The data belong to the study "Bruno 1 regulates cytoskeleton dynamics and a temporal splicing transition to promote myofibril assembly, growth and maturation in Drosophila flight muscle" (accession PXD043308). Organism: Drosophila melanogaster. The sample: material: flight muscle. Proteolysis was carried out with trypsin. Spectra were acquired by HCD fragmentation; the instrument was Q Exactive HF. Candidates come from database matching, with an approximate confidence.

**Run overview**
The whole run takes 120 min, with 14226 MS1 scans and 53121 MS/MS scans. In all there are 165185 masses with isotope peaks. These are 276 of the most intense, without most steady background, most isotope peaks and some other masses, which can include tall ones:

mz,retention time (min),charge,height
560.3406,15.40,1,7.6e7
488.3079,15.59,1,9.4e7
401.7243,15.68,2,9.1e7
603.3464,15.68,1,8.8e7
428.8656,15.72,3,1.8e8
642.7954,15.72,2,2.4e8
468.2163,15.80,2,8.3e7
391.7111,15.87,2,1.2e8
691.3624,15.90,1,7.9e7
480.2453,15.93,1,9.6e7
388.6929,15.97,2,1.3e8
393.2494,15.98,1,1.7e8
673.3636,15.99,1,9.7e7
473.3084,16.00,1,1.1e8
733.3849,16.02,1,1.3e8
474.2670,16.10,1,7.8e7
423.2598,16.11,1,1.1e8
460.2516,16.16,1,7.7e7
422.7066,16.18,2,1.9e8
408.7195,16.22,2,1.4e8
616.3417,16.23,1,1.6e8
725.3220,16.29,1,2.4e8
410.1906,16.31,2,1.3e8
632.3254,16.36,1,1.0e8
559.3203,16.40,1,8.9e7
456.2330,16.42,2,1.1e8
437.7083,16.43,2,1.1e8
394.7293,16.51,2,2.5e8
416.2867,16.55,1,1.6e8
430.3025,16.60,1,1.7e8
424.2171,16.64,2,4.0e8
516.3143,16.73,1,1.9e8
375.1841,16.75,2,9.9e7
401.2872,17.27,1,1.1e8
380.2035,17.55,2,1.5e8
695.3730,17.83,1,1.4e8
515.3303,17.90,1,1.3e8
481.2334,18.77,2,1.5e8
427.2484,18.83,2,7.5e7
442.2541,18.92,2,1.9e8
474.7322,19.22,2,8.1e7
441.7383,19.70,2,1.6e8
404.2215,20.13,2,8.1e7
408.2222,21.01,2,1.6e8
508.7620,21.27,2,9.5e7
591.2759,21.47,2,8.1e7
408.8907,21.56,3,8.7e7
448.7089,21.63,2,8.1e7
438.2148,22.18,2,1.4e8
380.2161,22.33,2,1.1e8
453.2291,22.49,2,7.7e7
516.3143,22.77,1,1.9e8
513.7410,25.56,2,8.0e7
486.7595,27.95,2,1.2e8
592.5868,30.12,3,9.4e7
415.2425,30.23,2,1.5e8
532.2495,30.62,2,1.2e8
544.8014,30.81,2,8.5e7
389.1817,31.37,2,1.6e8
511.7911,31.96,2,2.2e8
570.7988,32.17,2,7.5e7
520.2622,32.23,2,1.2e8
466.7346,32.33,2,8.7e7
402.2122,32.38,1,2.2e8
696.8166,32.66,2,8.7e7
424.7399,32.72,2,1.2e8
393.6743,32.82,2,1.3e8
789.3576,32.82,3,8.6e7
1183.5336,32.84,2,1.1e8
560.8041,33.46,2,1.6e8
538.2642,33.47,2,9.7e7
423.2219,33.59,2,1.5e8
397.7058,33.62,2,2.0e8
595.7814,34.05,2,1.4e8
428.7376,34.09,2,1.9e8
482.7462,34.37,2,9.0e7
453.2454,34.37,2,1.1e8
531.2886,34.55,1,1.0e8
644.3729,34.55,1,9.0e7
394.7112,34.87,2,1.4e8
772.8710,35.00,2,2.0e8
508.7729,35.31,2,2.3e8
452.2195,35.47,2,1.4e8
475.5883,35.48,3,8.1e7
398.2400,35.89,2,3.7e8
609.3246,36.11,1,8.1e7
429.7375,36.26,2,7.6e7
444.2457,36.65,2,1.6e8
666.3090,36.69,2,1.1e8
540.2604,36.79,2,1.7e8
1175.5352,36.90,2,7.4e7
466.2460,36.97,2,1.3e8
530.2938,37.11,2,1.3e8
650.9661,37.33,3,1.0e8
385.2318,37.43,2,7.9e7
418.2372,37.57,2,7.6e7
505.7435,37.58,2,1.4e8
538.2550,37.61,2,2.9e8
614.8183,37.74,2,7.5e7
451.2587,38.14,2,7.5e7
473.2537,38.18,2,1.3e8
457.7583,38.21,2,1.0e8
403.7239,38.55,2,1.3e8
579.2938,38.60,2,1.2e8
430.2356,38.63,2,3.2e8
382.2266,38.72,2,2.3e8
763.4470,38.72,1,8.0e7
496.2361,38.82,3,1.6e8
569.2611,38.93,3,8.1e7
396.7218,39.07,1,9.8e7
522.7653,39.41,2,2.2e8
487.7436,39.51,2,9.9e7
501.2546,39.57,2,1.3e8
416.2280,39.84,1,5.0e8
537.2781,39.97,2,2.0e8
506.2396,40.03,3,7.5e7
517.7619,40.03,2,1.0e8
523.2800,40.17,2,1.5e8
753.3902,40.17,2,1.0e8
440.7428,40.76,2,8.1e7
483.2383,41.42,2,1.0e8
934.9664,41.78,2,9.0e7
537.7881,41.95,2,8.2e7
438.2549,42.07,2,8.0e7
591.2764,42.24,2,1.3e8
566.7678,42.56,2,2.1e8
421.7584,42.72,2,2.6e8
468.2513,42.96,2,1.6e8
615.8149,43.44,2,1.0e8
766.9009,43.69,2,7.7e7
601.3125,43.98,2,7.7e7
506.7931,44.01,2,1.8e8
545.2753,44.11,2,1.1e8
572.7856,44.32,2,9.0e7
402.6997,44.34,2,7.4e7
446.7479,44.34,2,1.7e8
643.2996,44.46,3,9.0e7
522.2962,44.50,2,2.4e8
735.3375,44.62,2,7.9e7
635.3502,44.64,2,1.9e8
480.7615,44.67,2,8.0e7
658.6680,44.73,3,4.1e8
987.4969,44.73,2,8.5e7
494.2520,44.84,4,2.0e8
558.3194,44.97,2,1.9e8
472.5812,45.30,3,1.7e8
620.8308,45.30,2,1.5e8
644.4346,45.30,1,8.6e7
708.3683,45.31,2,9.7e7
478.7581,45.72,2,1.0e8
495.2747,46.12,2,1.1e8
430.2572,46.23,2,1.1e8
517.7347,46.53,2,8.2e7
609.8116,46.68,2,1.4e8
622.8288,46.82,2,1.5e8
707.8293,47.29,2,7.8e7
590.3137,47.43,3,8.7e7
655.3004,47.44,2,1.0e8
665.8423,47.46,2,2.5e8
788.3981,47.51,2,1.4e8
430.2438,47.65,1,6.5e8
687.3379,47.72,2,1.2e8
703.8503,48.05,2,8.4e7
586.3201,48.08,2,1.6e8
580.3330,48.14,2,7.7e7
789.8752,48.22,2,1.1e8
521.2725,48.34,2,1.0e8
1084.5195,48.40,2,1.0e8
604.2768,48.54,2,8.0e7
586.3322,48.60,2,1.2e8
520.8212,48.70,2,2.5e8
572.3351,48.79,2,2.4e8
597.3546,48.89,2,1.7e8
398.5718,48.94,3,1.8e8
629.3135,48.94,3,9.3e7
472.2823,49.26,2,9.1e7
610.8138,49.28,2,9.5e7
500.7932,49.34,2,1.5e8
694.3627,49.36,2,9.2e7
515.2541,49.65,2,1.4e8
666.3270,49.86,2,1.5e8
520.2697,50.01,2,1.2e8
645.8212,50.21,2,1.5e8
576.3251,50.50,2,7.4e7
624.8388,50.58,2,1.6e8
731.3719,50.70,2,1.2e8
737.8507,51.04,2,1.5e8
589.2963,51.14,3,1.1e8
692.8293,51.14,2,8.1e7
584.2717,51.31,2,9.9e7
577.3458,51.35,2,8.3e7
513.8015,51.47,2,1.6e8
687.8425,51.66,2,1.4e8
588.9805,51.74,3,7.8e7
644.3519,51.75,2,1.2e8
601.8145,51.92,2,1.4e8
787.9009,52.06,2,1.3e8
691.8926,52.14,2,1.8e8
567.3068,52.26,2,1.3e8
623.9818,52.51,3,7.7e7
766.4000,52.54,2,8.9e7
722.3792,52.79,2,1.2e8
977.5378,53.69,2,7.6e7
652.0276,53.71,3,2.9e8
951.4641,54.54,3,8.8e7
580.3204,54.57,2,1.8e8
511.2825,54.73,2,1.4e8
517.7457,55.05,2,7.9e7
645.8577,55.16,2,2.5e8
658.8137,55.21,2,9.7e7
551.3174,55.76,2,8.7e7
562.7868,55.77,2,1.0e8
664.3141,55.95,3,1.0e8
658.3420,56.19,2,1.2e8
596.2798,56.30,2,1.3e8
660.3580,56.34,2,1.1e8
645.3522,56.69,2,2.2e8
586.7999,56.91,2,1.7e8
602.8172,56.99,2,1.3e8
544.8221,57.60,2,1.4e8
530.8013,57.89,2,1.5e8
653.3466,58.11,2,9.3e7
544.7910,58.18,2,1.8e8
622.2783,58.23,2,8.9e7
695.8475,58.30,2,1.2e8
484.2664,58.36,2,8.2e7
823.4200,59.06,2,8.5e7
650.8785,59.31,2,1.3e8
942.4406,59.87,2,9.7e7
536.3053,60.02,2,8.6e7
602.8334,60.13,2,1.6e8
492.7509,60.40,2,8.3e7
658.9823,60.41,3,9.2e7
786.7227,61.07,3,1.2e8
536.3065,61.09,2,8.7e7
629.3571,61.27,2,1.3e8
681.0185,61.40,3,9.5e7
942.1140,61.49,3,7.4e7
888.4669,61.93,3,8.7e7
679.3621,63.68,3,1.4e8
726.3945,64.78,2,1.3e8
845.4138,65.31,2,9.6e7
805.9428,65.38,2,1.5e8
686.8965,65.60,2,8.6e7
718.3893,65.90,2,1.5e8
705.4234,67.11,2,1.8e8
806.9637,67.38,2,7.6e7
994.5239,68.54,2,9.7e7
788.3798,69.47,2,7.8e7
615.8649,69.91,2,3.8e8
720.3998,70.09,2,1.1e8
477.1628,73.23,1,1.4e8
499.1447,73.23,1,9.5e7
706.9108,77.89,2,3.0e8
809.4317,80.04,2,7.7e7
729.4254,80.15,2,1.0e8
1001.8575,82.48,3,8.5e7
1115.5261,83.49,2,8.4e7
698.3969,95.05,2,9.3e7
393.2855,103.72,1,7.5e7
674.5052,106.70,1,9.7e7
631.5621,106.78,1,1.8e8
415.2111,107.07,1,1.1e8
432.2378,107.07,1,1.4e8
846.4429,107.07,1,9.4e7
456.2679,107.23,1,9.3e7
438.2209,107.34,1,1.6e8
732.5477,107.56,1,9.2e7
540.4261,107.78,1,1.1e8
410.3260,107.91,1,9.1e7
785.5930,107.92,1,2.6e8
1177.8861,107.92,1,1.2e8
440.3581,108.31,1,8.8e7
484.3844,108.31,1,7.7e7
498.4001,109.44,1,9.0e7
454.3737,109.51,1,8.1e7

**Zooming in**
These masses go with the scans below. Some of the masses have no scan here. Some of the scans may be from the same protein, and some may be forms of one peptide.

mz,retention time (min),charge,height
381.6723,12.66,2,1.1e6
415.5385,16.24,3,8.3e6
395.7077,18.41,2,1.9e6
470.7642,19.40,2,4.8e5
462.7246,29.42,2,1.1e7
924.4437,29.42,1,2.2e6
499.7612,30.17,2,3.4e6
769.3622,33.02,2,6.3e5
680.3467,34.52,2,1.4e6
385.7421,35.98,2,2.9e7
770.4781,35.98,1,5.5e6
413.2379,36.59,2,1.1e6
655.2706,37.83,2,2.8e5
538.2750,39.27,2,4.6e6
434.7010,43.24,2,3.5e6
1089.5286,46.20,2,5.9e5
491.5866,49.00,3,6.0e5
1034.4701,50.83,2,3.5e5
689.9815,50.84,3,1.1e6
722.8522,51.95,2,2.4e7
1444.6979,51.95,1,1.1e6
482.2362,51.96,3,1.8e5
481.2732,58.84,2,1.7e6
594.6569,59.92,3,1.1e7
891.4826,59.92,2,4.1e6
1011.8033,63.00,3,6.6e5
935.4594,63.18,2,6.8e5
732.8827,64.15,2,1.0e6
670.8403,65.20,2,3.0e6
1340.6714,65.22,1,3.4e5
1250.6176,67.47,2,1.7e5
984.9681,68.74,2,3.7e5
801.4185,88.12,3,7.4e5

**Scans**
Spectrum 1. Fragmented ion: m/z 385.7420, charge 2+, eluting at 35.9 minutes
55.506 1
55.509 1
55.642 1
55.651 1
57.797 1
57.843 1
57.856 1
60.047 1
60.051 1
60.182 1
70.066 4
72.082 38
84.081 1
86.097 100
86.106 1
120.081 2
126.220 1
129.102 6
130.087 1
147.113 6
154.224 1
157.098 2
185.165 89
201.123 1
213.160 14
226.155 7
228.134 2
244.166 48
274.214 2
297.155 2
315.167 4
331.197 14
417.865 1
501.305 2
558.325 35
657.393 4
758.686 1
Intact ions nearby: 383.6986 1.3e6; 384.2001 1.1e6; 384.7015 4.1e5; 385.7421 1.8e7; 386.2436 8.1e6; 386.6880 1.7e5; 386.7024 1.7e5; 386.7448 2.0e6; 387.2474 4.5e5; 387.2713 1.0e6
Identified fragments: 147.113 (y1 +K); 244.166 (y2 +P); 331.197 (y3 +S); 501.305 (y5 +GI); 558.325 (y6 +G); 657.393 (y7 +V); 213.160 (b2 +LV); 129.102 (y1-H2O); 130.087 (y1-NH3); 226.155 (y2-H2O); 185.165 (a2); 157.098 (int(VG)); 201.123 (int(IS)); 228.134 (int(GGI)); 315.167 (int(GGIS)); 70.066 (P immonium); 72.082 (V immonium); 84.081 (K-NH3 immonium); 86.097 (L/I immonium)
Potential peptides:
* LVGGISPK, probability 99%
Source protein: Succinate--CoA ligase [ADP/GDP-forming] subunit alpha, mitochondrial (Scsalpha1, Q94522)

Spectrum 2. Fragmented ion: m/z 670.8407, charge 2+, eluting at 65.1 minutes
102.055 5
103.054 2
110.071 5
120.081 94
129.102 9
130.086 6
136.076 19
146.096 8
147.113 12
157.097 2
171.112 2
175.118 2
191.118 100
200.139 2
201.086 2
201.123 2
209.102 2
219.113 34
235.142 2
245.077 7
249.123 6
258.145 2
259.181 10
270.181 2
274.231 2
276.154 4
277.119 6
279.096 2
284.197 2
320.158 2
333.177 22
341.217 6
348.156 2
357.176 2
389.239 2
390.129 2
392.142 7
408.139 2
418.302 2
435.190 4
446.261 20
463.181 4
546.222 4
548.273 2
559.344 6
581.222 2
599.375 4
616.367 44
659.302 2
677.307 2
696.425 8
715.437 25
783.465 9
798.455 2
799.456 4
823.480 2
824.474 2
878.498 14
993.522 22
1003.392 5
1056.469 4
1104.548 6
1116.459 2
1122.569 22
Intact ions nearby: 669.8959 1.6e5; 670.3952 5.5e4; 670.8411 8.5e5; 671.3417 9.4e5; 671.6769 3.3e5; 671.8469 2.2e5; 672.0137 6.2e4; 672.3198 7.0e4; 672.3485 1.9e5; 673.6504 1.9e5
Identified fragments: 147.113 (y1 +K); 276.154 (y2 +E); 333.177 (y3 +G); 446.261 (y4 +L); 559.344 (y5 +L); 616.367 (y6 +G); 715.437 (y7 +V); 878.498 (y8 +Y); 993.522 (y9 +D); 1122.569 (y10 +E); 219.113 (b2 +AF); 348.156 (b3 +E); 463.181 (b4 +D); 129.102 (y1-H2O); 130.086 (y1-NH3); 258.145 (y2-H2O); 1104.548 (y10-H2O); 191.118 (a2); 320.158 (a3); 435.190 (a4); 157.097 (int(VG)); 171.112 (int(GL)); 245.077 (int(ED)); 249.123 (int(FE-CO)); 270.181 (int(VGL)); 277.119 (int(FE)); 279.096 (int(DY)); 284.197 (int(GLL)); 341.217 (int(GLLG)); 390.129 (int(EDY-H2O)); 392.142 (int(FED)); 408.139 (int(EDY)); 102.055 (E immonium); 120.081 (F immonium); 136.076 (Y immonium)
Potential peptides:
* AFEDYVGLLGEK, probability 99%
Source protein: Thioredoxin reductase-like selenoprotein T homolog CG3887 (SelT, Q9VMV6)

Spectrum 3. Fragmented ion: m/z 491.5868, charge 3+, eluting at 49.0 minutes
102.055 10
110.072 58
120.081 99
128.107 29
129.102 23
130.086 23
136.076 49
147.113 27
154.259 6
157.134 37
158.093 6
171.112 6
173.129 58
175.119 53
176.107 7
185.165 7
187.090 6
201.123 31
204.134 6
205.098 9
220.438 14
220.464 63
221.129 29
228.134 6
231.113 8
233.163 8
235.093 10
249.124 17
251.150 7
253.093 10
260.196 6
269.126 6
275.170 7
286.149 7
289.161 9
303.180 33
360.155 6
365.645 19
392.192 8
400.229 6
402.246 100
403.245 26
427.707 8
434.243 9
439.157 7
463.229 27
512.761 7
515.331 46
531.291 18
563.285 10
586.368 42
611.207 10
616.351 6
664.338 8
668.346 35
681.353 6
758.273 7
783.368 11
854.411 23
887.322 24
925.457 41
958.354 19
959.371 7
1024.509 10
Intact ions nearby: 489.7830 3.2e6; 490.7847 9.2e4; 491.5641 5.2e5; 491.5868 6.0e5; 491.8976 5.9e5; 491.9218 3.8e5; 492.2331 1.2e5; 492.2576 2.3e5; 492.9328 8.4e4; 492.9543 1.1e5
Identified fragments: 175.119 (y1 +R); 289.161 (y2 +N); 531.291 (y4 +LE); 668.346 (y5 +H); 783.368 (y6 +D); 392.192 (y6²⁺); 854.411 (y7 +A); 427.707 (y7²⁺); 925.457 (y8 +A); 463.229 (y8²⁺); 1024.509 (y9 +V); 512.761 (y9²⁺); 563.285 (y10²⁺ +T); 201.123 (b2 +VT); 158.093 (y1-NH3); 173.129 (a2); 102.055 (E immonium); 110.072 (H immonium); 120.081 (F immonium)
Potential peptides:
* VTFTVAADHLENR, probability 98%
Source protein: glutamyl aminopeptidase (CG8775, Q86P55)

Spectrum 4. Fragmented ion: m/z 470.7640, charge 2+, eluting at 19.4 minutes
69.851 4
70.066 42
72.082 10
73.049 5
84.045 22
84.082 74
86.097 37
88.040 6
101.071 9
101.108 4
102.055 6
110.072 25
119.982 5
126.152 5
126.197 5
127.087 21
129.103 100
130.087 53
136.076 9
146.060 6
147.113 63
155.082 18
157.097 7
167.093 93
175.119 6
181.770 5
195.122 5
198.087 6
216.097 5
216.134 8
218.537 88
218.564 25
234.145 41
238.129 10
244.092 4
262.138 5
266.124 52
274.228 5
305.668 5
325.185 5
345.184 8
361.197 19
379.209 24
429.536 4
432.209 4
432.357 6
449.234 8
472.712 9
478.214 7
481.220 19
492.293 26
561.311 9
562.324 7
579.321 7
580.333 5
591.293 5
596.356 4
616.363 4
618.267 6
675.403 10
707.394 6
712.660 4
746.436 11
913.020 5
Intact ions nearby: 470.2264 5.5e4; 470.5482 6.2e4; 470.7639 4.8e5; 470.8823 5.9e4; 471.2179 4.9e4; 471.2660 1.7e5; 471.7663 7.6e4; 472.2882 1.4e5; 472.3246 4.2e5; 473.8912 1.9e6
Identified fragments: 147.113 (y1 +K); 234.145 (y2 +S); 449.234 (y4 +SQ); 562.324 (y5 +I); 675.403 (y6 +L); 746.436 (y7 +A); 266.124 (b2 +H[+57.0215]A); 379.209 (b3 +L); 492.293 (b4 +I); 579.321 (b5 +S); 707.394 (b6 +Q); 129.103 (y1-H2O); 130.087 (y1-NH3); 216.134 (y2-H2O); 432.209 (y4-NH3); 361.197 (b3-H2O); 561.311 (b5-H2O); 345.184 (b6-H2O²⁺); 167.093 (a1); 238.129 (a2); 198.087 (int(SQ-H2O)); 216.097 (int(SQ)); 84.045 (Q-NH3 immonium); 84.082 (K-NH3 immonium); 86.097 (L/I immonium); 101.071 (Q immonium); 101.108 (K immonium); 110.072 (H immonium)
Potential peptides:
* H[+57.0215]ALISQSK, probability 80%
* [+57.0215]-HALISQSK, probability 10%
Source protein: Succinate--CoA ligase [ADP/GDP-forming] subunit alpha, mitochondrial (Scsalpha1, Q94522)

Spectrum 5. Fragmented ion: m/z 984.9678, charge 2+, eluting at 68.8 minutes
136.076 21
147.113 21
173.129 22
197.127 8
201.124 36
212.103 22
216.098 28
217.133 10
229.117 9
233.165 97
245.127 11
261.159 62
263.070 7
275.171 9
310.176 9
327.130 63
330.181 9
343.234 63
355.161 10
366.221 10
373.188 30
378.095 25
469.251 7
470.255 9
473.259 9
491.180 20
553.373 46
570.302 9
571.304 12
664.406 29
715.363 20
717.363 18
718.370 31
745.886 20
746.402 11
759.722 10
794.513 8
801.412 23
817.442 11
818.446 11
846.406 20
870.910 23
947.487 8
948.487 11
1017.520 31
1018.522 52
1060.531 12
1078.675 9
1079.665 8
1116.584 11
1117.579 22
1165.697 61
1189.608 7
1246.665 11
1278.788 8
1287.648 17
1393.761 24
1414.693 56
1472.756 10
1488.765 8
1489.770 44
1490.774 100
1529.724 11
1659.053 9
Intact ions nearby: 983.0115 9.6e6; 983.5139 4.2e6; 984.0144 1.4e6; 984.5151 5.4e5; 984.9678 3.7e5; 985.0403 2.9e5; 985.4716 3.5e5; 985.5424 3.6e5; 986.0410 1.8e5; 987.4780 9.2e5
Identified fragments: 147.113 (y1 +K); 310.176 (y2 +Y); 715.363 (y5 +YEL); 846.406 (y6 +M); 1060.531 (y8 +TI); 1414.693 (y11 +PEQ); 1529.724 (y12 +D); 870.910 (y14²⁺ +PN); 229.117 (b2 +VE); 201.124 (a2); 136.076 (Y immonium)
Potential peptides:
* VEPNDPEQTIMYELYK, probability 99%
Source protein: LD44914p (Dmel\CG1635, Q95TK5)

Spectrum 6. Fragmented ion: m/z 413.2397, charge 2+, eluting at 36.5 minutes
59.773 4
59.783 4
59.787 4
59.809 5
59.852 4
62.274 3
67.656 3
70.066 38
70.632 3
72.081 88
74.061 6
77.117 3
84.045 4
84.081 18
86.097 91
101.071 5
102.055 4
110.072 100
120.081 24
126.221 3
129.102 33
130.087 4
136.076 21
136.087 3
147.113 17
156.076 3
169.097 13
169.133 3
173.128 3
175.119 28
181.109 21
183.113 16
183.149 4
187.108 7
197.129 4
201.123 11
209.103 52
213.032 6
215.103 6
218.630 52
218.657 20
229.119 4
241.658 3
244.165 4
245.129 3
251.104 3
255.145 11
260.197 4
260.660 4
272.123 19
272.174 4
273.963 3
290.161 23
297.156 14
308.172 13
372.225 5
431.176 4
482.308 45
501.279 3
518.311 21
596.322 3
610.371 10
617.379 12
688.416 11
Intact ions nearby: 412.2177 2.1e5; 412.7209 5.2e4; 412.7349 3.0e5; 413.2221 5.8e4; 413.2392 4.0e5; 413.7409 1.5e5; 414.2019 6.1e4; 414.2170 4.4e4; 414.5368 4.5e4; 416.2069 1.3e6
Identified fragments: 175.119 (y1 +R); 518.311 (y4 +PFV); 617.379 (y5 +V); 688.416 (y6 +A); 209.103 (b2 +HA); 308.172 (b3 +V); 501.279 (y4-NH3); 290.161 (b3-H2O); 181.109 (a2); 169.133 (int(VP-CO)); 197.129 (int(VP)); 245.129 (int(PF)); 70.066 (P immonium); 72.081 (V immonium); 110.072 (H immonium); 120.081 (F immonium)
Potential peptides:
* HAVPFVR, probability 50%
* something else, probability 50%
Source protein: Trehalose transporter 1 (Tret1, A1Z8N1), if the peptide is right

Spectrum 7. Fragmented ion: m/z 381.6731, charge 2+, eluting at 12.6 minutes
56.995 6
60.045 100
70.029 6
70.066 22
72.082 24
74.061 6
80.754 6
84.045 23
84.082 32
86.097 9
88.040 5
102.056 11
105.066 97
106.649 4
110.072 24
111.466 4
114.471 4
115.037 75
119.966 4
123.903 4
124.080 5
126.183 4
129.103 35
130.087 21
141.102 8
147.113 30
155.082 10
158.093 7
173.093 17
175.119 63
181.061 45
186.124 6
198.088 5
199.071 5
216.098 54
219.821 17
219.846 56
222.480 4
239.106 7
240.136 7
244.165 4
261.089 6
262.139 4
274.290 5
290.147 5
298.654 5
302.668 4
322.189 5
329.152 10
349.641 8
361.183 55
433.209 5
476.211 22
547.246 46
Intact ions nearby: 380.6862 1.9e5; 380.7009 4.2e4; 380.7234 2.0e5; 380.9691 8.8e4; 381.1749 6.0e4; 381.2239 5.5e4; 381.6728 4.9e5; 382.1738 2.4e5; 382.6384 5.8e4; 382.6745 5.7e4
Identified fragments: 175.119 (y1 +R); 290.147 (y2 +D); 361.183 (y3 +A); 476.211 (y4 +D); 547.246 (y5 +A); 216.098 (b2 +SQ); 158.093 (y1-NH3); 329.152 (y6-H2O²⁺); 198.088 (b2-H2O); 199.071 (b2-NH3); 60.045 (a1); 84.045 (Q-NH3 immonium); 88.040 (D immonium)
Potential peptides:
* SQADADR, probability 99%
Source protein: Trehalose transporter 1 (Tret1, A1Z8N1) (or a close relative)

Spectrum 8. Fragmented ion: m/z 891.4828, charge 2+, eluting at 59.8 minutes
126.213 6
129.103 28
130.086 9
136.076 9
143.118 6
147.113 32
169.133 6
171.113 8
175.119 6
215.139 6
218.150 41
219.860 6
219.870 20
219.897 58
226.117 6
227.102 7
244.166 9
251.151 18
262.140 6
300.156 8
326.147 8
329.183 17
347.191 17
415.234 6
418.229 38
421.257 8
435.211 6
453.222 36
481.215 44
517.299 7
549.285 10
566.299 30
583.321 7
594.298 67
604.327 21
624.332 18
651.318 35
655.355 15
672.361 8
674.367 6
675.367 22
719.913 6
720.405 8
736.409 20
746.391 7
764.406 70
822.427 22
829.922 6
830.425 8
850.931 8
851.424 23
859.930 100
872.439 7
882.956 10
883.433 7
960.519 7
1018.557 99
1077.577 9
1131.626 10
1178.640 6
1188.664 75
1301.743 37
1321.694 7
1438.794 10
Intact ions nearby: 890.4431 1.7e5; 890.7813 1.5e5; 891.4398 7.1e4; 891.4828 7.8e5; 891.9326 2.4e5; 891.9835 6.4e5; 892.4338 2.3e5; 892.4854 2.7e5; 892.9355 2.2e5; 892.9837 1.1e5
Identified fragments: 147.113 (y1 +K); 218.150 (y2 +A); 347.191 (y3 +E); 418.229 (y4 +A); 517.299 (y5 +V); 604.327 (y6 +S); 675.367 (y7 +A); 822.427 (y8 +F); 1018.557 (y10 +PV); 1131.626 (y11 +L); 1188.664 (y12 +G); 1301.743 (y13 +L); 1438.794 (y14 +H); 719.913 (y14²⁺); 481.215 (b5); 594.298 (b6 +L); 651.318 (b7 +G); 764.406 (b8 +L); 960.519 (b10 +PV); 1178.640 (b12 +FA); 129.103 (y1-H2O); 130.086 (y1-NH3); 329.183 (y3-H2O); 326.147 (b4-H2O); 746.391 (b8-H2O); 624.332 (b13-H2O²⁺); 674.367 (b14-NH3²⁺); 453.222 (a5); 736.409 (a8); 882.956 (precursor-NH3²⁺); 143.118 (int(LG-CO)); 171.113 (int(LG)); 251.151 (int(HL)); 300.156 (int(VAE)); 415.234 (int(PVFA)); 421.257 (int(HLGL))
Potential peptides:
* GGTQHLGLPVFASVAEAK, probability 99%
Source protein: Succinate--CoA ligase [ADP/GDP-forming] subunit alpha, mitochondrial (Scsalpha1, Q94522)

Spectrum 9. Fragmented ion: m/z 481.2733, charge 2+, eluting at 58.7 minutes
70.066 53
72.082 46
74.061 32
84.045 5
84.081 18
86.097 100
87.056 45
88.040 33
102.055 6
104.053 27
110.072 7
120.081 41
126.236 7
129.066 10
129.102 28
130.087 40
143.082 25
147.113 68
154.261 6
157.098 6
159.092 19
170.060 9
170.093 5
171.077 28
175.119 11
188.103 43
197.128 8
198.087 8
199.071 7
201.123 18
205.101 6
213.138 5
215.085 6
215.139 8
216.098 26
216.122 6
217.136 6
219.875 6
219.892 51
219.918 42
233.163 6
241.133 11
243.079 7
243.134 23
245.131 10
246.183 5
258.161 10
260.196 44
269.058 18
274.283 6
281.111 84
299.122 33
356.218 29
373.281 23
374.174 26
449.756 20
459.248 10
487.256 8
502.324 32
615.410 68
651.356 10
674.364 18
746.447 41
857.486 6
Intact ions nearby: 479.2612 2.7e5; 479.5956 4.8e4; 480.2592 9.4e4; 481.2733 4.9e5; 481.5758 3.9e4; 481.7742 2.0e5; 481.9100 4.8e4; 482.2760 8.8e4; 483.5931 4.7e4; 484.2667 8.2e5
Identified fragments: 147.113 (y1 +K); 260.196 (y2 +L); 373.281 (y3 +L); 502.324 (y4 +E); 615.410 (y5 +L); 746.447 (y6 +M); 216.098 (b2 +NT); 129.102 (y1-H2O); 130.087 (y1-NH3); 198.087 (b2-H2O); 199.071 (b2-NH3); 87.056 (a1); 188.103 (a2); 356.218 (int(LEL)); 374.174 (int(MLE)); 487.256 (int(MLEL)); 74.061 (T immonium); 84.045 (E-H2O immonium); 84.081 (K-NH3 immonium); 86.097 (L/I immonium); 102.055 (E immonium); 104.053 (M immonium)
Potential peptides:
* NTMLELLK, probability 99%
Source protein: Trehalose transporter 1 (Tret1, A1Z8N1)

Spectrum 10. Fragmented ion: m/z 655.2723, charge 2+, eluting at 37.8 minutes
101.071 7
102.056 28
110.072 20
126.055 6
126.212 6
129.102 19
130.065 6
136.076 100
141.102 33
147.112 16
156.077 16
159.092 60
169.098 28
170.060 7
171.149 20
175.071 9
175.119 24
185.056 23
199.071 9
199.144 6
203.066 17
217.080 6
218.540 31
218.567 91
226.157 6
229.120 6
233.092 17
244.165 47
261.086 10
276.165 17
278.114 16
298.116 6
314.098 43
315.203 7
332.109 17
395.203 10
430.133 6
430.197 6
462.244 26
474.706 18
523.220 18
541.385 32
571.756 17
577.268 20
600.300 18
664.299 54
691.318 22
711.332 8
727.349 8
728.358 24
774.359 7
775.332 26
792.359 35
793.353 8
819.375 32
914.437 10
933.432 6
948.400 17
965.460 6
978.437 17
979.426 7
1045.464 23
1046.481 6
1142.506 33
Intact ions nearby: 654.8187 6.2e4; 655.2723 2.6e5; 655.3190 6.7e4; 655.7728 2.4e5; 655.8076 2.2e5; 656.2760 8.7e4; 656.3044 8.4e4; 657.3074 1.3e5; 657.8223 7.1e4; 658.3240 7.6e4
Identified fragments: 147.112 (y1 +K); 244.165 (y2 +P); 315.203 (y3 +A); 462.244 (y4 +M[+15.9949]); 577.268 (y5 +D); 664.299 (y6 +S); 792.359 (y7 +Q); 978.437 (y8 +W); 203.066 (b2 +DS); 332.109 (b3 +E); 129.102 (y1-H2O); 226.157 (y2-H2O); 600.300 (y6-CH4SO); 728.358 (y7-CH4SO); 774.359 (y7-H2O); 775.332 (y7-NH3); 914.437 (y8-CH4SO); 185.056 (b2-H2O); 314.098 (b3-H2O); 175.071 (a2); 101.071 (Q immonium); 102.056 (E immonium); 159.092 (W immonium)
Potential peptides:
* DSEWQSDM[+15.9949]APK, probability 99%
Source protein: Muscle LIM protein 60A (Mlp60A, B7YZP9)

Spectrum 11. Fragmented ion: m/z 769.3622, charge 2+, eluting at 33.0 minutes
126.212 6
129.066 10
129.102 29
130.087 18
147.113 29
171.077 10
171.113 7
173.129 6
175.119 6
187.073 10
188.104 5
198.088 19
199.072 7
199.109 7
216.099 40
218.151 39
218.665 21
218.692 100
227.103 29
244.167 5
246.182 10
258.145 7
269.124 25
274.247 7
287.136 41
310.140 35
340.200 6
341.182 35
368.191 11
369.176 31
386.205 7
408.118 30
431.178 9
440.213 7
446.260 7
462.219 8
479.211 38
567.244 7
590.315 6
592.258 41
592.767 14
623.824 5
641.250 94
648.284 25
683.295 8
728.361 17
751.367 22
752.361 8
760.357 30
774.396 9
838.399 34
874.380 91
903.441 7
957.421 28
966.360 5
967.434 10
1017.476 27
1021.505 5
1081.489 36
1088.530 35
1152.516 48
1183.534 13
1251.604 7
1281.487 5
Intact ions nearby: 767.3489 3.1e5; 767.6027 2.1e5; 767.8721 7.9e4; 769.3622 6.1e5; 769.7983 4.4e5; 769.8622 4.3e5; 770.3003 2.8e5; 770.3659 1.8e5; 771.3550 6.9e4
Identified fragments: 147.113 (y1 +K); 246.182 (y2 +V); 446.260 (y4 +AE); 751.367 (y7 +GTM[+15.9949]); 838.399 (y8 +S); 967.434 (y9 +E); 1081.489 (y10 +N); 1152.516 (y11 +A); 1251.604 (y12 +V); 216.099 (b2 +QS); 287.136 (b3 +A); 386.205 (b4 +V); 129.102 (y1-H2O); 130.087 (y1-NH3); 774.396 (y8-CH4SO); 903.441 (y9-CH4SO); 1088.530 (y11-CH4SO); 198.088 (b2-H2O); 199.072 (b2-NH3); 269.124 (b3-H2O); 368.191 (b4-H2O); 369.176 (b4-NH3); 440.213 (b5-NH3); 683.295 (b7-NH3); 188.104 (a2); 760.357 (precursor-H2O²⁺); 258.145 (int(SAV))
Potential peptides:
* QSAVANESGTM[+15.9949]AEVK, probability 99%
Source protein: LD44914p (Dmel\CG1635, Q95TK5)

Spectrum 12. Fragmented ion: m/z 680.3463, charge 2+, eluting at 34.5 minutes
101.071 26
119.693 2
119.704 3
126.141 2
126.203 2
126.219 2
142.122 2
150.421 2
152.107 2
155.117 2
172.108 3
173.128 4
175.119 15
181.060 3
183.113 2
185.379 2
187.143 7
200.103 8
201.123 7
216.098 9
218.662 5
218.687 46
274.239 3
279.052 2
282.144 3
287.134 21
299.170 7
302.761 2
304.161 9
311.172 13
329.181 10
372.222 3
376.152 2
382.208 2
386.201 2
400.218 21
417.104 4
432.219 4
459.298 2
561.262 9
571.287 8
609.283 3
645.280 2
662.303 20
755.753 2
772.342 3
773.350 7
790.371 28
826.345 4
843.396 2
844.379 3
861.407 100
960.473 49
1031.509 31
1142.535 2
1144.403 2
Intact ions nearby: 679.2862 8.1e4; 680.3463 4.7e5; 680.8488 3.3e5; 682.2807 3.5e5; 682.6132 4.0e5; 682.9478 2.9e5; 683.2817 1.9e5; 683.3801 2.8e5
Identified fragments: 175.119 (y1 +R); 304.161 (y2 +E); 432.219 (y3 +Q); 561.262 (y4 +E); 662.303 (y5 +T); 790.371 (y6 +Q); 861.407 (y7 +A); 960.473 (y8 +V); 1031.509 (y9 +A); 201.123 (b2 +LS); 329.181 (b3 +Q); 400.218 (b4 +A); 287.134 (y2-NH3); 645.280 (y5-NH3); 843.396 (y7-H2O); 844.379 (y7-NH3); 1142.535 (y10-NH3); 571.287 (y10-H2O²⁺); 183.113 (b2-H2O); 311.172 (b3-H2O); 382.208 (b4-H2O); 173.128 (a2); 372.222 (a4); 172.108 (int(QA-CO)); 200.103 (int(QA)); 216.098 (int(SQ)); 299.170 (int(QAV)); 386.201 (int(SQAV)); 101.071 (Q immonium)
Potential peptides:
* LSQAVAQTEQER, probability 99%
Source protein: GH15104p1 (Dmel\CG42307, B7Z0C9)

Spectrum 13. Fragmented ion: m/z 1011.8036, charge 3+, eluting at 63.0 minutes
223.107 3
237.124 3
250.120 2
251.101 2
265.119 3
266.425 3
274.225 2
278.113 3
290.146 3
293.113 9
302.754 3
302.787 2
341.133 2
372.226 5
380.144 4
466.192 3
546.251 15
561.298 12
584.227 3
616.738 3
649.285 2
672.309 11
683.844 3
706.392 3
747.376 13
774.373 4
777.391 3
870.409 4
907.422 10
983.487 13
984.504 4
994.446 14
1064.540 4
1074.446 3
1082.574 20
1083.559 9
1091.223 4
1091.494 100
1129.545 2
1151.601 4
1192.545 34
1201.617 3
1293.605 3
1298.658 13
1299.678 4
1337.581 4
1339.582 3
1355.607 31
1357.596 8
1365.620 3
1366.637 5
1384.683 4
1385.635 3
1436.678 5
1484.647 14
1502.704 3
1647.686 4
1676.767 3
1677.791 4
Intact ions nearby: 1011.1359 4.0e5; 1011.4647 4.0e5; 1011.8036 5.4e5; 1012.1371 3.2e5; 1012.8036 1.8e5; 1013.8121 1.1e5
Identified fragments: 290.146 (y2 +DR); 561.298 (y5 +GTI); 747.376 (y6 +W); 907.422 (y7 +C[+57.0215]); 994.446 (y8 +S); 1091.494 (y9 +P); 546.251 (y9²⁺); 1192.545 (y10 +T); 1355.607 (y11 +Y); 1484.647 (y12 +E); 1647.686 (y13 +Y); 672.309 (b7); 870.409 (b9 +PT); 983.487 (b10 +L); 1082.574 (b11 +V); 1384.683 (b14 +STN); 774.373 (b15²⁺ +Y); 1676.767 (b16 +E); 1337.581 (y11-H2O); 1064.540 (b11-H2O); 1151.601 (b12-H2O); 683.844 (b14-H2O²⁺); 237.124 (int(YT-CO)); 250.120 (int(NY-CO)); 265.119 (int(YT)); 278.113 (int(NY)); 293.113 (int(YE)); 466.192 (int(STNY))
Potential peptides:
* GVGYGHTPTLVSTNYEYTPSC[+57.0215]WGTIDR selected as M+2, probability 99%
Source protein: Muscle LIM protein 60A (Mlp60A, B7YZP9)

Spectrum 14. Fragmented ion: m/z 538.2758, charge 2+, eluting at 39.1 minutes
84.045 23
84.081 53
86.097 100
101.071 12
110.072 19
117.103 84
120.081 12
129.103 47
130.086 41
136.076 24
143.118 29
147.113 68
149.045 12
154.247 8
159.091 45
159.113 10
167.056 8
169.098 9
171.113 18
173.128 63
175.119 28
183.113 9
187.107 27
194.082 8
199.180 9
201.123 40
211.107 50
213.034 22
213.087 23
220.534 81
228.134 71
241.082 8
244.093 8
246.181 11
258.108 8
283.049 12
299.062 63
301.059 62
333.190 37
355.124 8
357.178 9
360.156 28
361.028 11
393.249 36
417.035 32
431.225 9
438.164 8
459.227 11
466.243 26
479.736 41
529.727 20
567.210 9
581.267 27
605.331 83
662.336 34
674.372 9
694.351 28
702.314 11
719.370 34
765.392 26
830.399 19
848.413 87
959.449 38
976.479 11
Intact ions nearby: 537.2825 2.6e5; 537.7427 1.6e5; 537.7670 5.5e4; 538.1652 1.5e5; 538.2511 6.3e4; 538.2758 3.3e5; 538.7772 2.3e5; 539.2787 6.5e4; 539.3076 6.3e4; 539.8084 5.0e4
Identified fragments: 147.113 (y1 +K); 246.181 (y2 +V); 393.249 (y3 +F); 605.331 (y5 +PD); 719.370 (y6 +N); 848.413 (y7 +E); 976.479 (y8 +Q); 228.134 (b2 +VQ); 357.178 (b3 +E); 129.103 (y1-H2O); 130.086 (y1-NH3); 830.399 (y7-H2O); 959.449 (y8-NH3); 479.736 (y8-H2O²⁺); 211.107 (b2-NH3); 360.156 (int(PDF)); 459.227 (int(PDFV)); 84.045 (E-H2O immonium); 84.081 (K-NH3 immonium); 101.071 (Q immonium); 120.081 (F immonium)
Potential peptides:
* VQENPDFVK, probability 99%
Source protein: Thioredoxin reductase-like selenoprotein T homolog CG3887 (SelT, Q9VMV6)

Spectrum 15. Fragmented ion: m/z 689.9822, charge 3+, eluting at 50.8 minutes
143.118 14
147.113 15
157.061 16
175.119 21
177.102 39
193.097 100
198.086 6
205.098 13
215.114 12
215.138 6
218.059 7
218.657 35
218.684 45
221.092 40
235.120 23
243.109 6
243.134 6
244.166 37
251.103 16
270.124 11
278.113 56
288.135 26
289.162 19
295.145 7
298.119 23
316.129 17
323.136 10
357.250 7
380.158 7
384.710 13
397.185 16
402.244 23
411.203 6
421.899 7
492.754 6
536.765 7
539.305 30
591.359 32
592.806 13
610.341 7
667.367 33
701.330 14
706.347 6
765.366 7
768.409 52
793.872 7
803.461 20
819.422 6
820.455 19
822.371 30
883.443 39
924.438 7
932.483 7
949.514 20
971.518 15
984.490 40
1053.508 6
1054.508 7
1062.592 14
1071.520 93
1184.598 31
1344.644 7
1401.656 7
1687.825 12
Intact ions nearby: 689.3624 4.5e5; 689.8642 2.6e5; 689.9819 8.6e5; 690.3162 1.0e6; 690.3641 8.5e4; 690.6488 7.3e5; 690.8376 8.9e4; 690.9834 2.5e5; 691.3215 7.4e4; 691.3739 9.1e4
Identified fragments: 175.119 (y1 +R); 289.162 (y2 +N); 402.244 (y3 +L); 539.305 (y4 +H); 610.341 (y5 +A); 667.367 (y6 +G); 768.409 (y7 +T); 384.710 (y7²⁺); 883.443 (y8 +D); 984.490 (y9 +T); 492.754 (y9²⁺); 1071.520 (y10 +S); 1184.598 (y11 +L); 592.806 (y11²⁺); 1344.644 (y12 +C[+57.0215]); 1401.656 (y13 +G); 701.330 (y13²⁺); 765.366 (y15²⁺ +GA); 793.872 (y16²⁺ +G); 822.371 (y17²⁺ +G); 924.438 (y19²⁺ +GF); 221.092 (b2 +GY); 278.113 (b3 +G); 1053.508 (y10-H2O); 1054.508 (y10-NH3); 193.097 (a2); 177.102 (int(GF-CO)); 205.098 (int(GF)); 218.059 (int(GC[+57.0215])); 243.109 (int(GGGA))
Potential peptides:
* GYGFGGGAGC[+57.0215]LSTDTGAHLNR, probability 99%
Source protein: Muscle LIM protein 60A (Mlp60A, B7YZP9)

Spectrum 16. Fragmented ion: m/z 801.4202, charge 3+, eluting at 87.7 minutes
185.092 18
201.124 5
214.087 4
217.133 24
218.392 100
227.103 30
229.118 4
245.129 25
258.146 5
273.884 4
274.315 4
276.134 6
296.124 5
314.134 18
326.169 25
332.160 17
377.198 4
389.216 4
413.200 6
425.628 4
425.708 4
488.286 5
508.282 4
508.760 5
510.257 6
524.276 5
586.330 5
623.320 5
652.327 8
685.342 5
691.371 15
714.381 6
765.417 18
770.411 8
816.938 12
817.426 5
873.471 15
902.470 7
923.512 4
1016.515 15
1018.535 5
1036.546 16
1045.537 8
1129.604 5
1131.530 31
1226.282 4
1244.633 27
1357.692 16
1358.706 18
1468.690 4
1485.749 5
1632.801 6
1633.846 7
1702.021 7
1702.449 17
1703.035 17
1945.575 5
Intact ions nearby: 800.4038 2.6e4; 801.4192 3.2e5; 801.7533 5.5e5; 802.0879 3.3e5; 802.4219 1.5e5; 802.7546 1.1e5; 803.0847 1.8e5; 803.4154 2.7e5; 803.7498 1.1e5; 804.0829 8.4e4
Identified fragments: 377.198 (y3 +TEK); 524.276 (y4 +F); 652.327 (y5 +Q); 765.417 (y6 +L); 902.470 (y7 +H); 1016.515 (y8 +N); 508.760 (y8²⁺); 1131.530 (y9 +D); 1244.633 (y10 +I); 1357.692 (y11 +I); 1485.749 (y12 +Q); 816.938 (y13²⁺ +F); 873.471 (y14²⁺ +L); 245.129 (b2 +FP); 332.160 (b3 +S); 770.411 (b7); 1045.537 (b9 +FQ); 258.146 (y2-H2O); 217.133 (a2); 296.124 (int(SPE-H2O)); 314.134 (int(SPE)); 326.169 (int(PEV)); 389.216 (int(LFQ)); 413.200 (int(SPEV)); 488.286 (int(VLFQ)); 510.257 (int(PSPEV)); 714.381 (int(PEVLFQ)); 1358.706 (y11 isotope)
Potential peptides:
* FPSPEVLFQIIDNHLQFTEK, probability 99%
Source protein: Thioredoxin reductase-like selenoprotein T homolog CG3887 (SelT, Q9VMV6)

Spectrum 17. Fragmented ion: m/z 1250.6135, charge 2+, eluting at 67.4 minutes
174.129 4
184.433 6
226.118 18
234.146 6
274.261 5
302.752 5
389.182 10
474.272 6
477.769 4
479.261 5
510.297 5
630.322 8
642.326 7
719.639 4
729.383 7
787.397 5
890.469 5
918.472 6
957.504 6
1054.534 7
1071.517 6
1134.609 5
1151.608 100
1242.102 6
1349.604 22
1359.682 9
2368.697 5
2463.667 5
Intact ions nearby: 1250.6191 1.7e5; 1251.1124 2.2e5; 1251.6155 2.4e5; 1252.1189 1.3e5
Identified fragments: 234.146 (y2 +SK); 510.297 (y4 +YL); 787.397 (y6 +NY); 957.504 (y8 +GL); 1151.608 (y10 +PP); 389.182 (b3 +YPQ); 630.322 (b5 +IQ); 729.383 (b6 +V); 1071.517 (b10); 1349.604 (b12 +YD); 1242.102 (precursor-NH3²⁺); 226.118 (int(PQ)); 479.261 (int(PPGLN)); 642.326 (int(PPGLNY))
Potential peptides:
* YPQIQVNGGNYDPPGLNYYLSK, probability 90%
Source protein: Thioredoxin reductase-like selenoprotein T homolog CG3887 (SelT, Q9VMV6)

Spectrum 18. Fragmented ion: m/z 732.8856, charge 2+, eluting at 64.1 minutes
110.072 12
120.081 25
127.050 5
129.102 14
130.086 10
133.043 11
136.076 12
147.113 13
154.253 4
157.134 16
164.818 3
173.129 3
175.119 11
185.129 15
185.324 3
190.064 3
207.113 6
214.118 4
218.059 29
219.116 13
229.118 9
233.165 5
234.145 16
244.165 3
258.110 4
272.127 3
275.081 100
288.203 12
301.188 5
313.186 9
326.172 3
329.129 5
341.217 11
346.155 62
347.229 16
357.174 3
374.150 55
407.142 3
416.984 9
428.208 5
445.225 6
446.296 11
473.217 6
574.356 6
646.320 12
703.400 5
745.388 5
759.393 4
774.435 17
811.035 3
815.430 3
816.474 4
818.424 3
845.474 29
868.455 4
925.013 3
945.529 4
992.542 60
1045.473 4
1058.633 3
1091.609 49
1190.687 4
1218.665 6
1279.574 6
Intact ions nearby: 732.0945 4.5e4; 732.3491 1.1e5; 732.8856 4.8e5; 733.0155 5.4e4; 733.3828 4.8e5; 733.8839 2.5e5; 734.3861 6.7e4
Identified fragments: 147.113 (y1 +K); 234.145 (y2 +S); 347.229 (y3 +L); 446.296 (y4 +V); 574.356 (y5 +Q); 703.400 (y6 +E); 774.435 (y7 +A); 845.474 (y8 +A); 992.542 (y9 +F); 1091.609 (y10 +V); 1190.687 (y11 +V); 218.059 (b2 +C[+57.0215]G); 275.081 (b3 +G); 374.150 (b4 +V); 473.217 (b5 +V); 129.102 (y1-H2O); 130.086 (y1-NH3); 133.043 (a1); 190.064 (a2); 346.155 (a4); 445.225 (a5); 214.118 (int(GGV)); 258.110 (int(EQ)); 313.186 (int(GGVV)); 341.217 (int(QVL)); 120.081 (F immonium)
Potential peptides:
* C[+57.0215]GGVVFAAEQVLSK, probability 90%
Source protein: Muscle LIM protein 60A (Mlp60A, B7YZP9)

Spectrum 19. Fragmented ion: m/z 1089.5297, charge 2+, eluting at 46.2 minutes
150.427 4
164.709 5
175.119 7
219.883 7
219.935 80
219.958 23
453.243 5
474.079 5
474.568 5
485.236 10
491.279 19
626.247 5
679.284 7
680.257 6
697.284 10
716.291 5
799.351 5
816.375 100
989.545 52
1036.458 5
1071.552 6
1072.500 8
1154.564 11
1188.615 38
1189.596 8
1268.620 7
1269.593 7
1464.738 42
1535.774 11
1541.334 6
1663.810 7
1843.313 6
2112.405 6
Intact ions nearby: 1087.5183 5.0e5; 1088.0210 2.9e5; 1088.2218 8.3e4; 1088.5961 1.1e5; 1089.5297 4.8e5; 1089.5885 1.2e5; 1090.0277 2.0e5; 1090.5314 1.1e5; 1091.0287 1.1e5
Identified fragments: 816.375 (y7); 1154.564 (y10 +PLQ); 1268.620 (y11 +N); 1464.738 (y13 +PV); 1535.774 (y14 +A); 1663.810 (y16 +GA); 799.351 (y7-NH3); 626.247 (b7-NH3); 697.284 (b8-NH3)
Potential peptides:
* NANNTGAAPVNPLQPANEEEK, probability 90%
Source protein: LD44914p (Dmel\CG1635, Q95TK5)

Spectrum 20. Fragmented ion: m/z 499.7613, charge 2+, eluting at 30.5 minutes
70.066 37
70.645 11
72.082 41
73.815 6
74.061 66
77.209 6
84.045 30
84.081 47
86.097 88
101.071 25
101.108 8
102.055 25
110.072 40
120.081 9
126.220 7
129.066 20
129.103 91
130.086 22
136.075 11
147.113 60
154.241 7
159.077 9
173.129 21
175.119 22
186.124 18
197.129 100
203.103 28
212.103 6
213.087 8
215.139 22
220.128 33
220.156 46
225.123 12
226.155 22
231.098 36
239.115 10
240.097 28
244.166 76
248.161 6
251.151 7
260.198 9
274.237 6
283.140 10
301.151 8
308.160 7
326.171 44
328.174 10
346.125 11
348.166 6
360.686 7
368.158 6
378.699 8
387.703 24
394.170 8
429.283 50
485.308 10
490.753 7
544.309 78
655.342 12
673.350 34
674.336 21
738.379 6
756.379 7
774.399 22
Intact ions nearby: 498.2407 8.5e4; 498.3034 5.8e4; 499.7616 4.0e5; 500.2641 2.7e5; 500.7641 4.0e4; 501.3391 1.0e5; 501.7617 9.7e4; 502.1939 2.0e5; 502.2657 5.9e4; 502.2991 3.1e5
Identified fragments: 147.113 (y1 +K); 244.166 (y2 +P); 429.283 (y4 +GK); 544.309 (y5 +D); 673.350 (y6 +E); 774.399 (y7 +T); 387.703 (y7²⁺); 225.123 (b2 +[-17.0265]-QI); 326.171 (b3 +T); 129.103 (y1-H2O); 130.086 (y1-NH3); 226.155 (y2-H2O); 655.342 (y6-H2O); 328.174 (y6-H2O²⁺); 378.699 (y7-H2O²⁺); 308.160 (b3-H2O); 84.045 (a1); 197.129 (a2); 490.753 (precursor-H2O²⁺); 186.124 (int(GK)); 203.103 (int(TE-CO)); 213.087 (int(TE-H2O)); 215.139 (int(IT)); 231.098 (int(TE)); 301.151 (int(DGK)); 346.125 (int(TED)); 70.066 (P immonium); 74.061 (T immonium); 84.081 (K-NH3 immonium); 86.097 (L/I immonium); 101.071 (Q immonium); 101.108 (K immonium); 102.055 (E immonium)
Potential peptides:
* [-17.0265]-QITEDGKPK, probability 99%
Source protein: Trehalose transporter 1 (Tret1, A1Z8N1)

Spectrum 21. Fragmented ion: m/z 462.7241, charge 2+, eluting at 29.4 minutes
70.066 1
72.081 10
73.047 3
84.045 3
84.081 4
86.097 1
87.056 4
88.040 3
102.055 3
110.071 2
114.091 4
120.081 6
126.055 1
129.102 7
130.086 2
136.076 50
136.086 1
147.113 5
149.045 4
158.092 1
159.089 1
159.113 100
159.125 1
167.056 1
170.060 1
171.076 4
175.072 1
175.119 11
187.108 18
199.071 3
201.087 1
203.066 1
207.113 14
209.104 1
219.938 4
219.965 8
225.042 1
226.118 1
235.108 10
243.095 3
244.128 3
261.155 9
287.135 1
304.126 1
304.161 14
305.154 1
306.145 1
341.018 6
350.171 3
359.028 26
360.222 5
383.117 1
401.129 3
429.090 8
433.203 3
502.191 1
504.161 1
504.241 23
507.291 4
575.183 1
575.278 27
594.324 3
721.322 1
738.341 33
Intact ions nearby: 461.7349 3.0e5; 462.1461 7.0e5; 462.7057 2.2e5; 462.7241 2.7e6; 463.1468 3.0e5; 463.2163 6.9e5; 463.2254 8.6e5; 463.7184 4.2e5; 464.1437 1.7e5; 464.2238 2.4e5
Identified fragments: 175.119 (y1 +R); 304.161 (y2 +E); 433.203 (y3 +E); 504.241 (y4 +A); 575.278 (y5 +A); 738.341 (y6 +Y); 187.108 (b2 +SV); 350.171 (b3 +Y); 158.092 (y1-NH3); 287.135 (y2-NH3); 159.113 (a2); 201.087 (int(AE)); 207.113 (int(YA-CO)); 235.108 (int(YA)); 306.145 (int(YAA)); 72.081 (V immonium); 84.045 (E-H2O immonium); 102.055 (E immonium); 136.076 (Y immonium)
Potential peptides:
* SVYAAEER, probability 99%
Source protein: Muscle LIM protein 60A (Mlp60A, B7YZP9) (or a close relative)

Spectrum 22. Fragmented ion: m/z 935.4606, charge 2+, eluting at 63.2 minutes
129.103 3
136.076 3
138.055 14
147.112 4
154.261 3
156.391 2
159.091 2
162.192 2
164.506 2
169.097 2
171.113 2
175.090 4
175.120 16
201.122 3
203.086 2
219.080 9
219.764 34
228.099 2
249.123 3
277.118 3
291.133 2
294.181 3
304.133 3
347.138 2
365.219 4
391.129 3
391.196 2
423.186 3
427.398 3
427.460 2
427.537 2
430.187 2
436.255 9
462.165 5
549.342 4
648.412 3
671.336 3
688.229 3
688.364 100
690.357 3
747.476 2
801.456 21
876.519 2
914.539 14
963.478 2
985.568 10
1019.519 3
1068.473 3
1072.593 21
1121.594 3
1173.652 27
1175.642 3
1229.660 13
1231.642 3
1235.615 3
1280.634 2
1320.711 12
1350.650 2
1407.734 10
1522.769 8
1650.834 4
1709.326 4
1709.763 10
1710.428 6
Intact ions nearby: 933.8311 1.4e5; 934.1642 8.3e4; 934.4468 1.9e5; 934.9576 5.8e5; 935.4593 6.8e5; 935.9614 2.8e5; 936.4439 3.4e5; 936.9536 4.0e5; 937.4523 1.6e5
Identified fragments: 175.120 (y1 +R); 391.196 (y3 +TD); 688.364 (y6 +PLS); 801.456 (y7 +I); 914.539 (y8 +I); 985.568 (y9 +A); 1072.593 (y10 +S); 1173.652 (y11 +T); 1320.711 (y12 +F); 1407.734 (y13 +S); 1522.769 (y14 +D); 1650.834 (y15 +Q); 219.080 (b2 +AM[+15.9949]); 347.138 (b3 +Q); 462.165 (b4 +D); 1068.473 (b10); 671.336 (y6-NH3); 201.122 (int(LS)); 249.123 (int(FT)); 391.129 (int(M[+15.9949]QD)); 423.186 (int(SFTS))
Potential peptides:
* AM[+15.9949]QDSFTSAIIPLSTDR selected as M+1, probability 99%
Source protein: LD44914p (Dmel\CG1635, Q95TK5)

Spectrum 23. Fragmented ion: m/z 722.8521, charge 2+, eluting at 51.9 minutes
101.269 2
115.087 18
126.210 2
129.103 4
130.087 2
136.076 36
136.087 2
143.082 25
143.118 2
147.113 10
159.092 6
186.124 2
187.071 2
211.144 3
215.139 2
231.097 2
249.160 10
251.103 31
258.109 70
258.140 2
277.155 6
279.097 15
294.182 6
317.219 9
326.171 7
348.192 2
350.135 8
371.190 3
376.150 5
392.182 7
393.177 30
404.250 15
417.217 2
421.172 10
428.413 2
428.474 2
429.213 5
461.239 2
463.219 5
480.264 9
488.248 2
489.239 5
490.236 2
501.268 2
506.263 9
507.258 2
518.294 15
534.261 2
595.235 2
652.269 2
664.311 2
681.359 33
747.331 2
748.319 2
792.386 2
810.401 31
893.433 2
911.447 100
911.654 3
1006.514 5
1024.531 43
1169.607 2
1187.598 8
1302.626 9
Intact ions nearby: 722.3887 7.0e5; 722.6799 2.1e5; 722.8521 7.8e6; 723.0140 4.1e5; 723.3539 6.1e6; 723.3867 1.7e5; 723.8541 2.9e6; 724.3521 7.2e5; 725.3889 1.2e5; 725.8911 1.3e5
Identified fragments: 147.113 (y1 +K); 317.219 (y3 +GI); 404.250 (y4 +S); 518.294 (y5 +N); 681.359 (y6 +Y); 810.401 (y7 +E); 911.447 (y8 +T); 1024.531 (y9 +L); 1187.598 (y10 +Y); 1302.626 (y11 +D); 143.082 (b2 +AA); 258.109 (b3 +D); 421.172 (b4 +Y); 534.261 (b5 +L); 129.103 (y1-H2O); 130.087 (y1-NH3); 501.268 (y5-NH3); 792.386 (y7-H2O); 893.433 (y8-H2O); 1006.514 (y9-H2O); 115.087 (a2); 393.177 (a4); 506.263 (a5); 187.071 (int(AD)); 215.139 (int(LT)); 231.097 (int(TE)); 249.160 (int(YL-CO)); 251.103 (int(DY-CO)); 277.155 (int(YL)); 279.097 (int(DY)); 350.135 (int(ADY)); 392.182 (int(DYL)); 463.219 (int(ADYL)); 136.076 (Y immonium)
Potential peptides:
* AADYLTEYNSGIK, probability 99%
Source protein: Succinate--CoA ligase [ADP/GDP-forming] subunit alpha, mitochondrial (Scsalpha1, Q94522)

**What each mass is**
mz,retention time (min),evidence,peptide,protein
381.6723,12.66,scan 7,SQADADR,Tret1 (or a close relative)
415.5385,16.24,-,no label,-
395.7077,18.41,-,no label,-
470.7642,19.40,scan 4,H[+57.0215]ALISQSK (site uncertain),Scsalpha1
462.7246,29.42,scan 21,SVYAAEER,Mlp60A (or a close relative)
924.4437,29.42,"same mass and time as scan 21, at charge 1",SVYAAEER,Mlp60A (or a close relative)
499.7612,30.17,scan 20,[-17.0265]-QITEDGKPK,Tret1
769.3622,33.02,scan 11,QSAVANESGTM[+15.9949]AEVK,LD44914p (Q95TK5)
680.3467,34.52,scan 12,LSQAVAQTEQER,GH15104p1 (B7Z0C9)
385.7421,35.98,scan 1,LVGGISPK,Scsalpha1
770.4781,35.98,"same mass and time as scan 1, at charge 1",LVGGISPK,Scsalpha1
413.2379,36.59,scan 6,HAVPFVR (uncertain),"Tret1, if the peptide is right"
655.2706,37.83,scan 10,DSEWQSDM[+15.9949]APK,Mlp60A
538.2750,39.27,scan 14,VQENPDFVK,SelT
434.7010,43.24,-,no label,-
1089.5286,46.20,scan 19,NANNTGAAPVNPLQPANEEEK,LD44914p (Q95TK5)
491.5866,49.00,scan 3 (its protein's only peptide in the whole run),VTFTVAADHLENR,glutamyl aminopeptidase (Q86P55) (rests on one peptide)
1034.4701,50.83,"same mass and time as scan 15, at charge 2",GYGFGGGAGC[+57.0215]LSTDTGAHLNR,Mlp60A
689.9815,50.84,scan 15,GYGFGGGAGC[+57.0215]LSTDTGAHLNR,Mlp60A
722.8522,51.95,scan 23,AADYLTEYNSGIK,Scsalpha1
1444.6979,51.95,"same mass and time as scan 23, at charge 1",AADYLTEYNSGIK,Scsalpha1
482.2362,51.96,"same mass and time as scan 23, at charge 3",AADYLTEYNSGIK,Scsalpha1
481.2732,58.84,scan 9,NTMLELLK,Tret1
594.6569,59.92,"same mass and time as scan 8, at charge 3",GGTQHLGLPVFASVAEAK,Scsalpha1
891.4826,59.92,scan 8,GGTQHLGLPVFASVAEAK,Scsalpha1
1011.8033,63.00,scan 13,GVGYGHTPTLVSTNYEYTPSC[+57.0215]WGTIDR selected as M+2,Mlp60A
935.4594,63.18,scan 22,AM[+15.9949]QDSFTSAIIPLSTDR selected as M+1,LD44914p (Q95TK5)
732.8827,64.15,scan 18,C[+57.0215]GGVVFAAEQVLSK,Mlp60A
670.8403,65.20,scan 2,AFEDYVGLLGEK,SelT
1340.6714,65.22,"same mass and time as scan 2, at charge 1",AFEDYVGLLGEK,SelT
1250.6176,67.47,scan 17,YPQIQVNGGNYDPPGLNYYLSK,SelT
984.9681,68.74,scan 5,VEPNDPEQTIMYELYK,LD44914p (Q95TK5)
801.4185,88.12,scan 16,FPSPEVLFQIIDNHLQFTEK,SelT

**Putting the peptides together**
- Scans 1, 4, 8 and 23: 4 peptides of Succinate--CoA ligase [ADP/GDP-forming] subunit alpha, mitochondrial (Scsalpha1, Q94522). These scans cover residues 64-71, 73-90, 139-146 and 248-260 of its 328 residues.
- Scans 2, 14, 16 and 17: 4 peptides of Thioredoxin reductase-like selenoprotein T homolog CG3887 (SelT, Q9VMV6). These scans cover residues 57-90 and 170-198 of its 198 residues.
- Scans 5, 11, 19 and 22: 4 peptides of LD44914p (Dmel\CG1635, Q95TK5). These scans cover residues 47-61, 98-114, 226-246 and 270-285 of its 448 residues.
- Scans 7, 9 and 20: 3 peptides of Trehalose transporter 1 (Tret1, A1Z8N1). These scans cover residues 372-380, 612-618 and 623-630 of its 857 residues. 1 of the peptides could also come from a close relative. Scan 6 may belong here too.
- Scans 10, 13, 15, 18 and 21: 5 peptides of Muscle LIM protein 60A (Mlp60A, B7YZP9). These scans cover residues 17-24, 71-91, 186-196, 216-229 and 377-403 of its 486 residues. 1 of the peptides could also come from a close relative.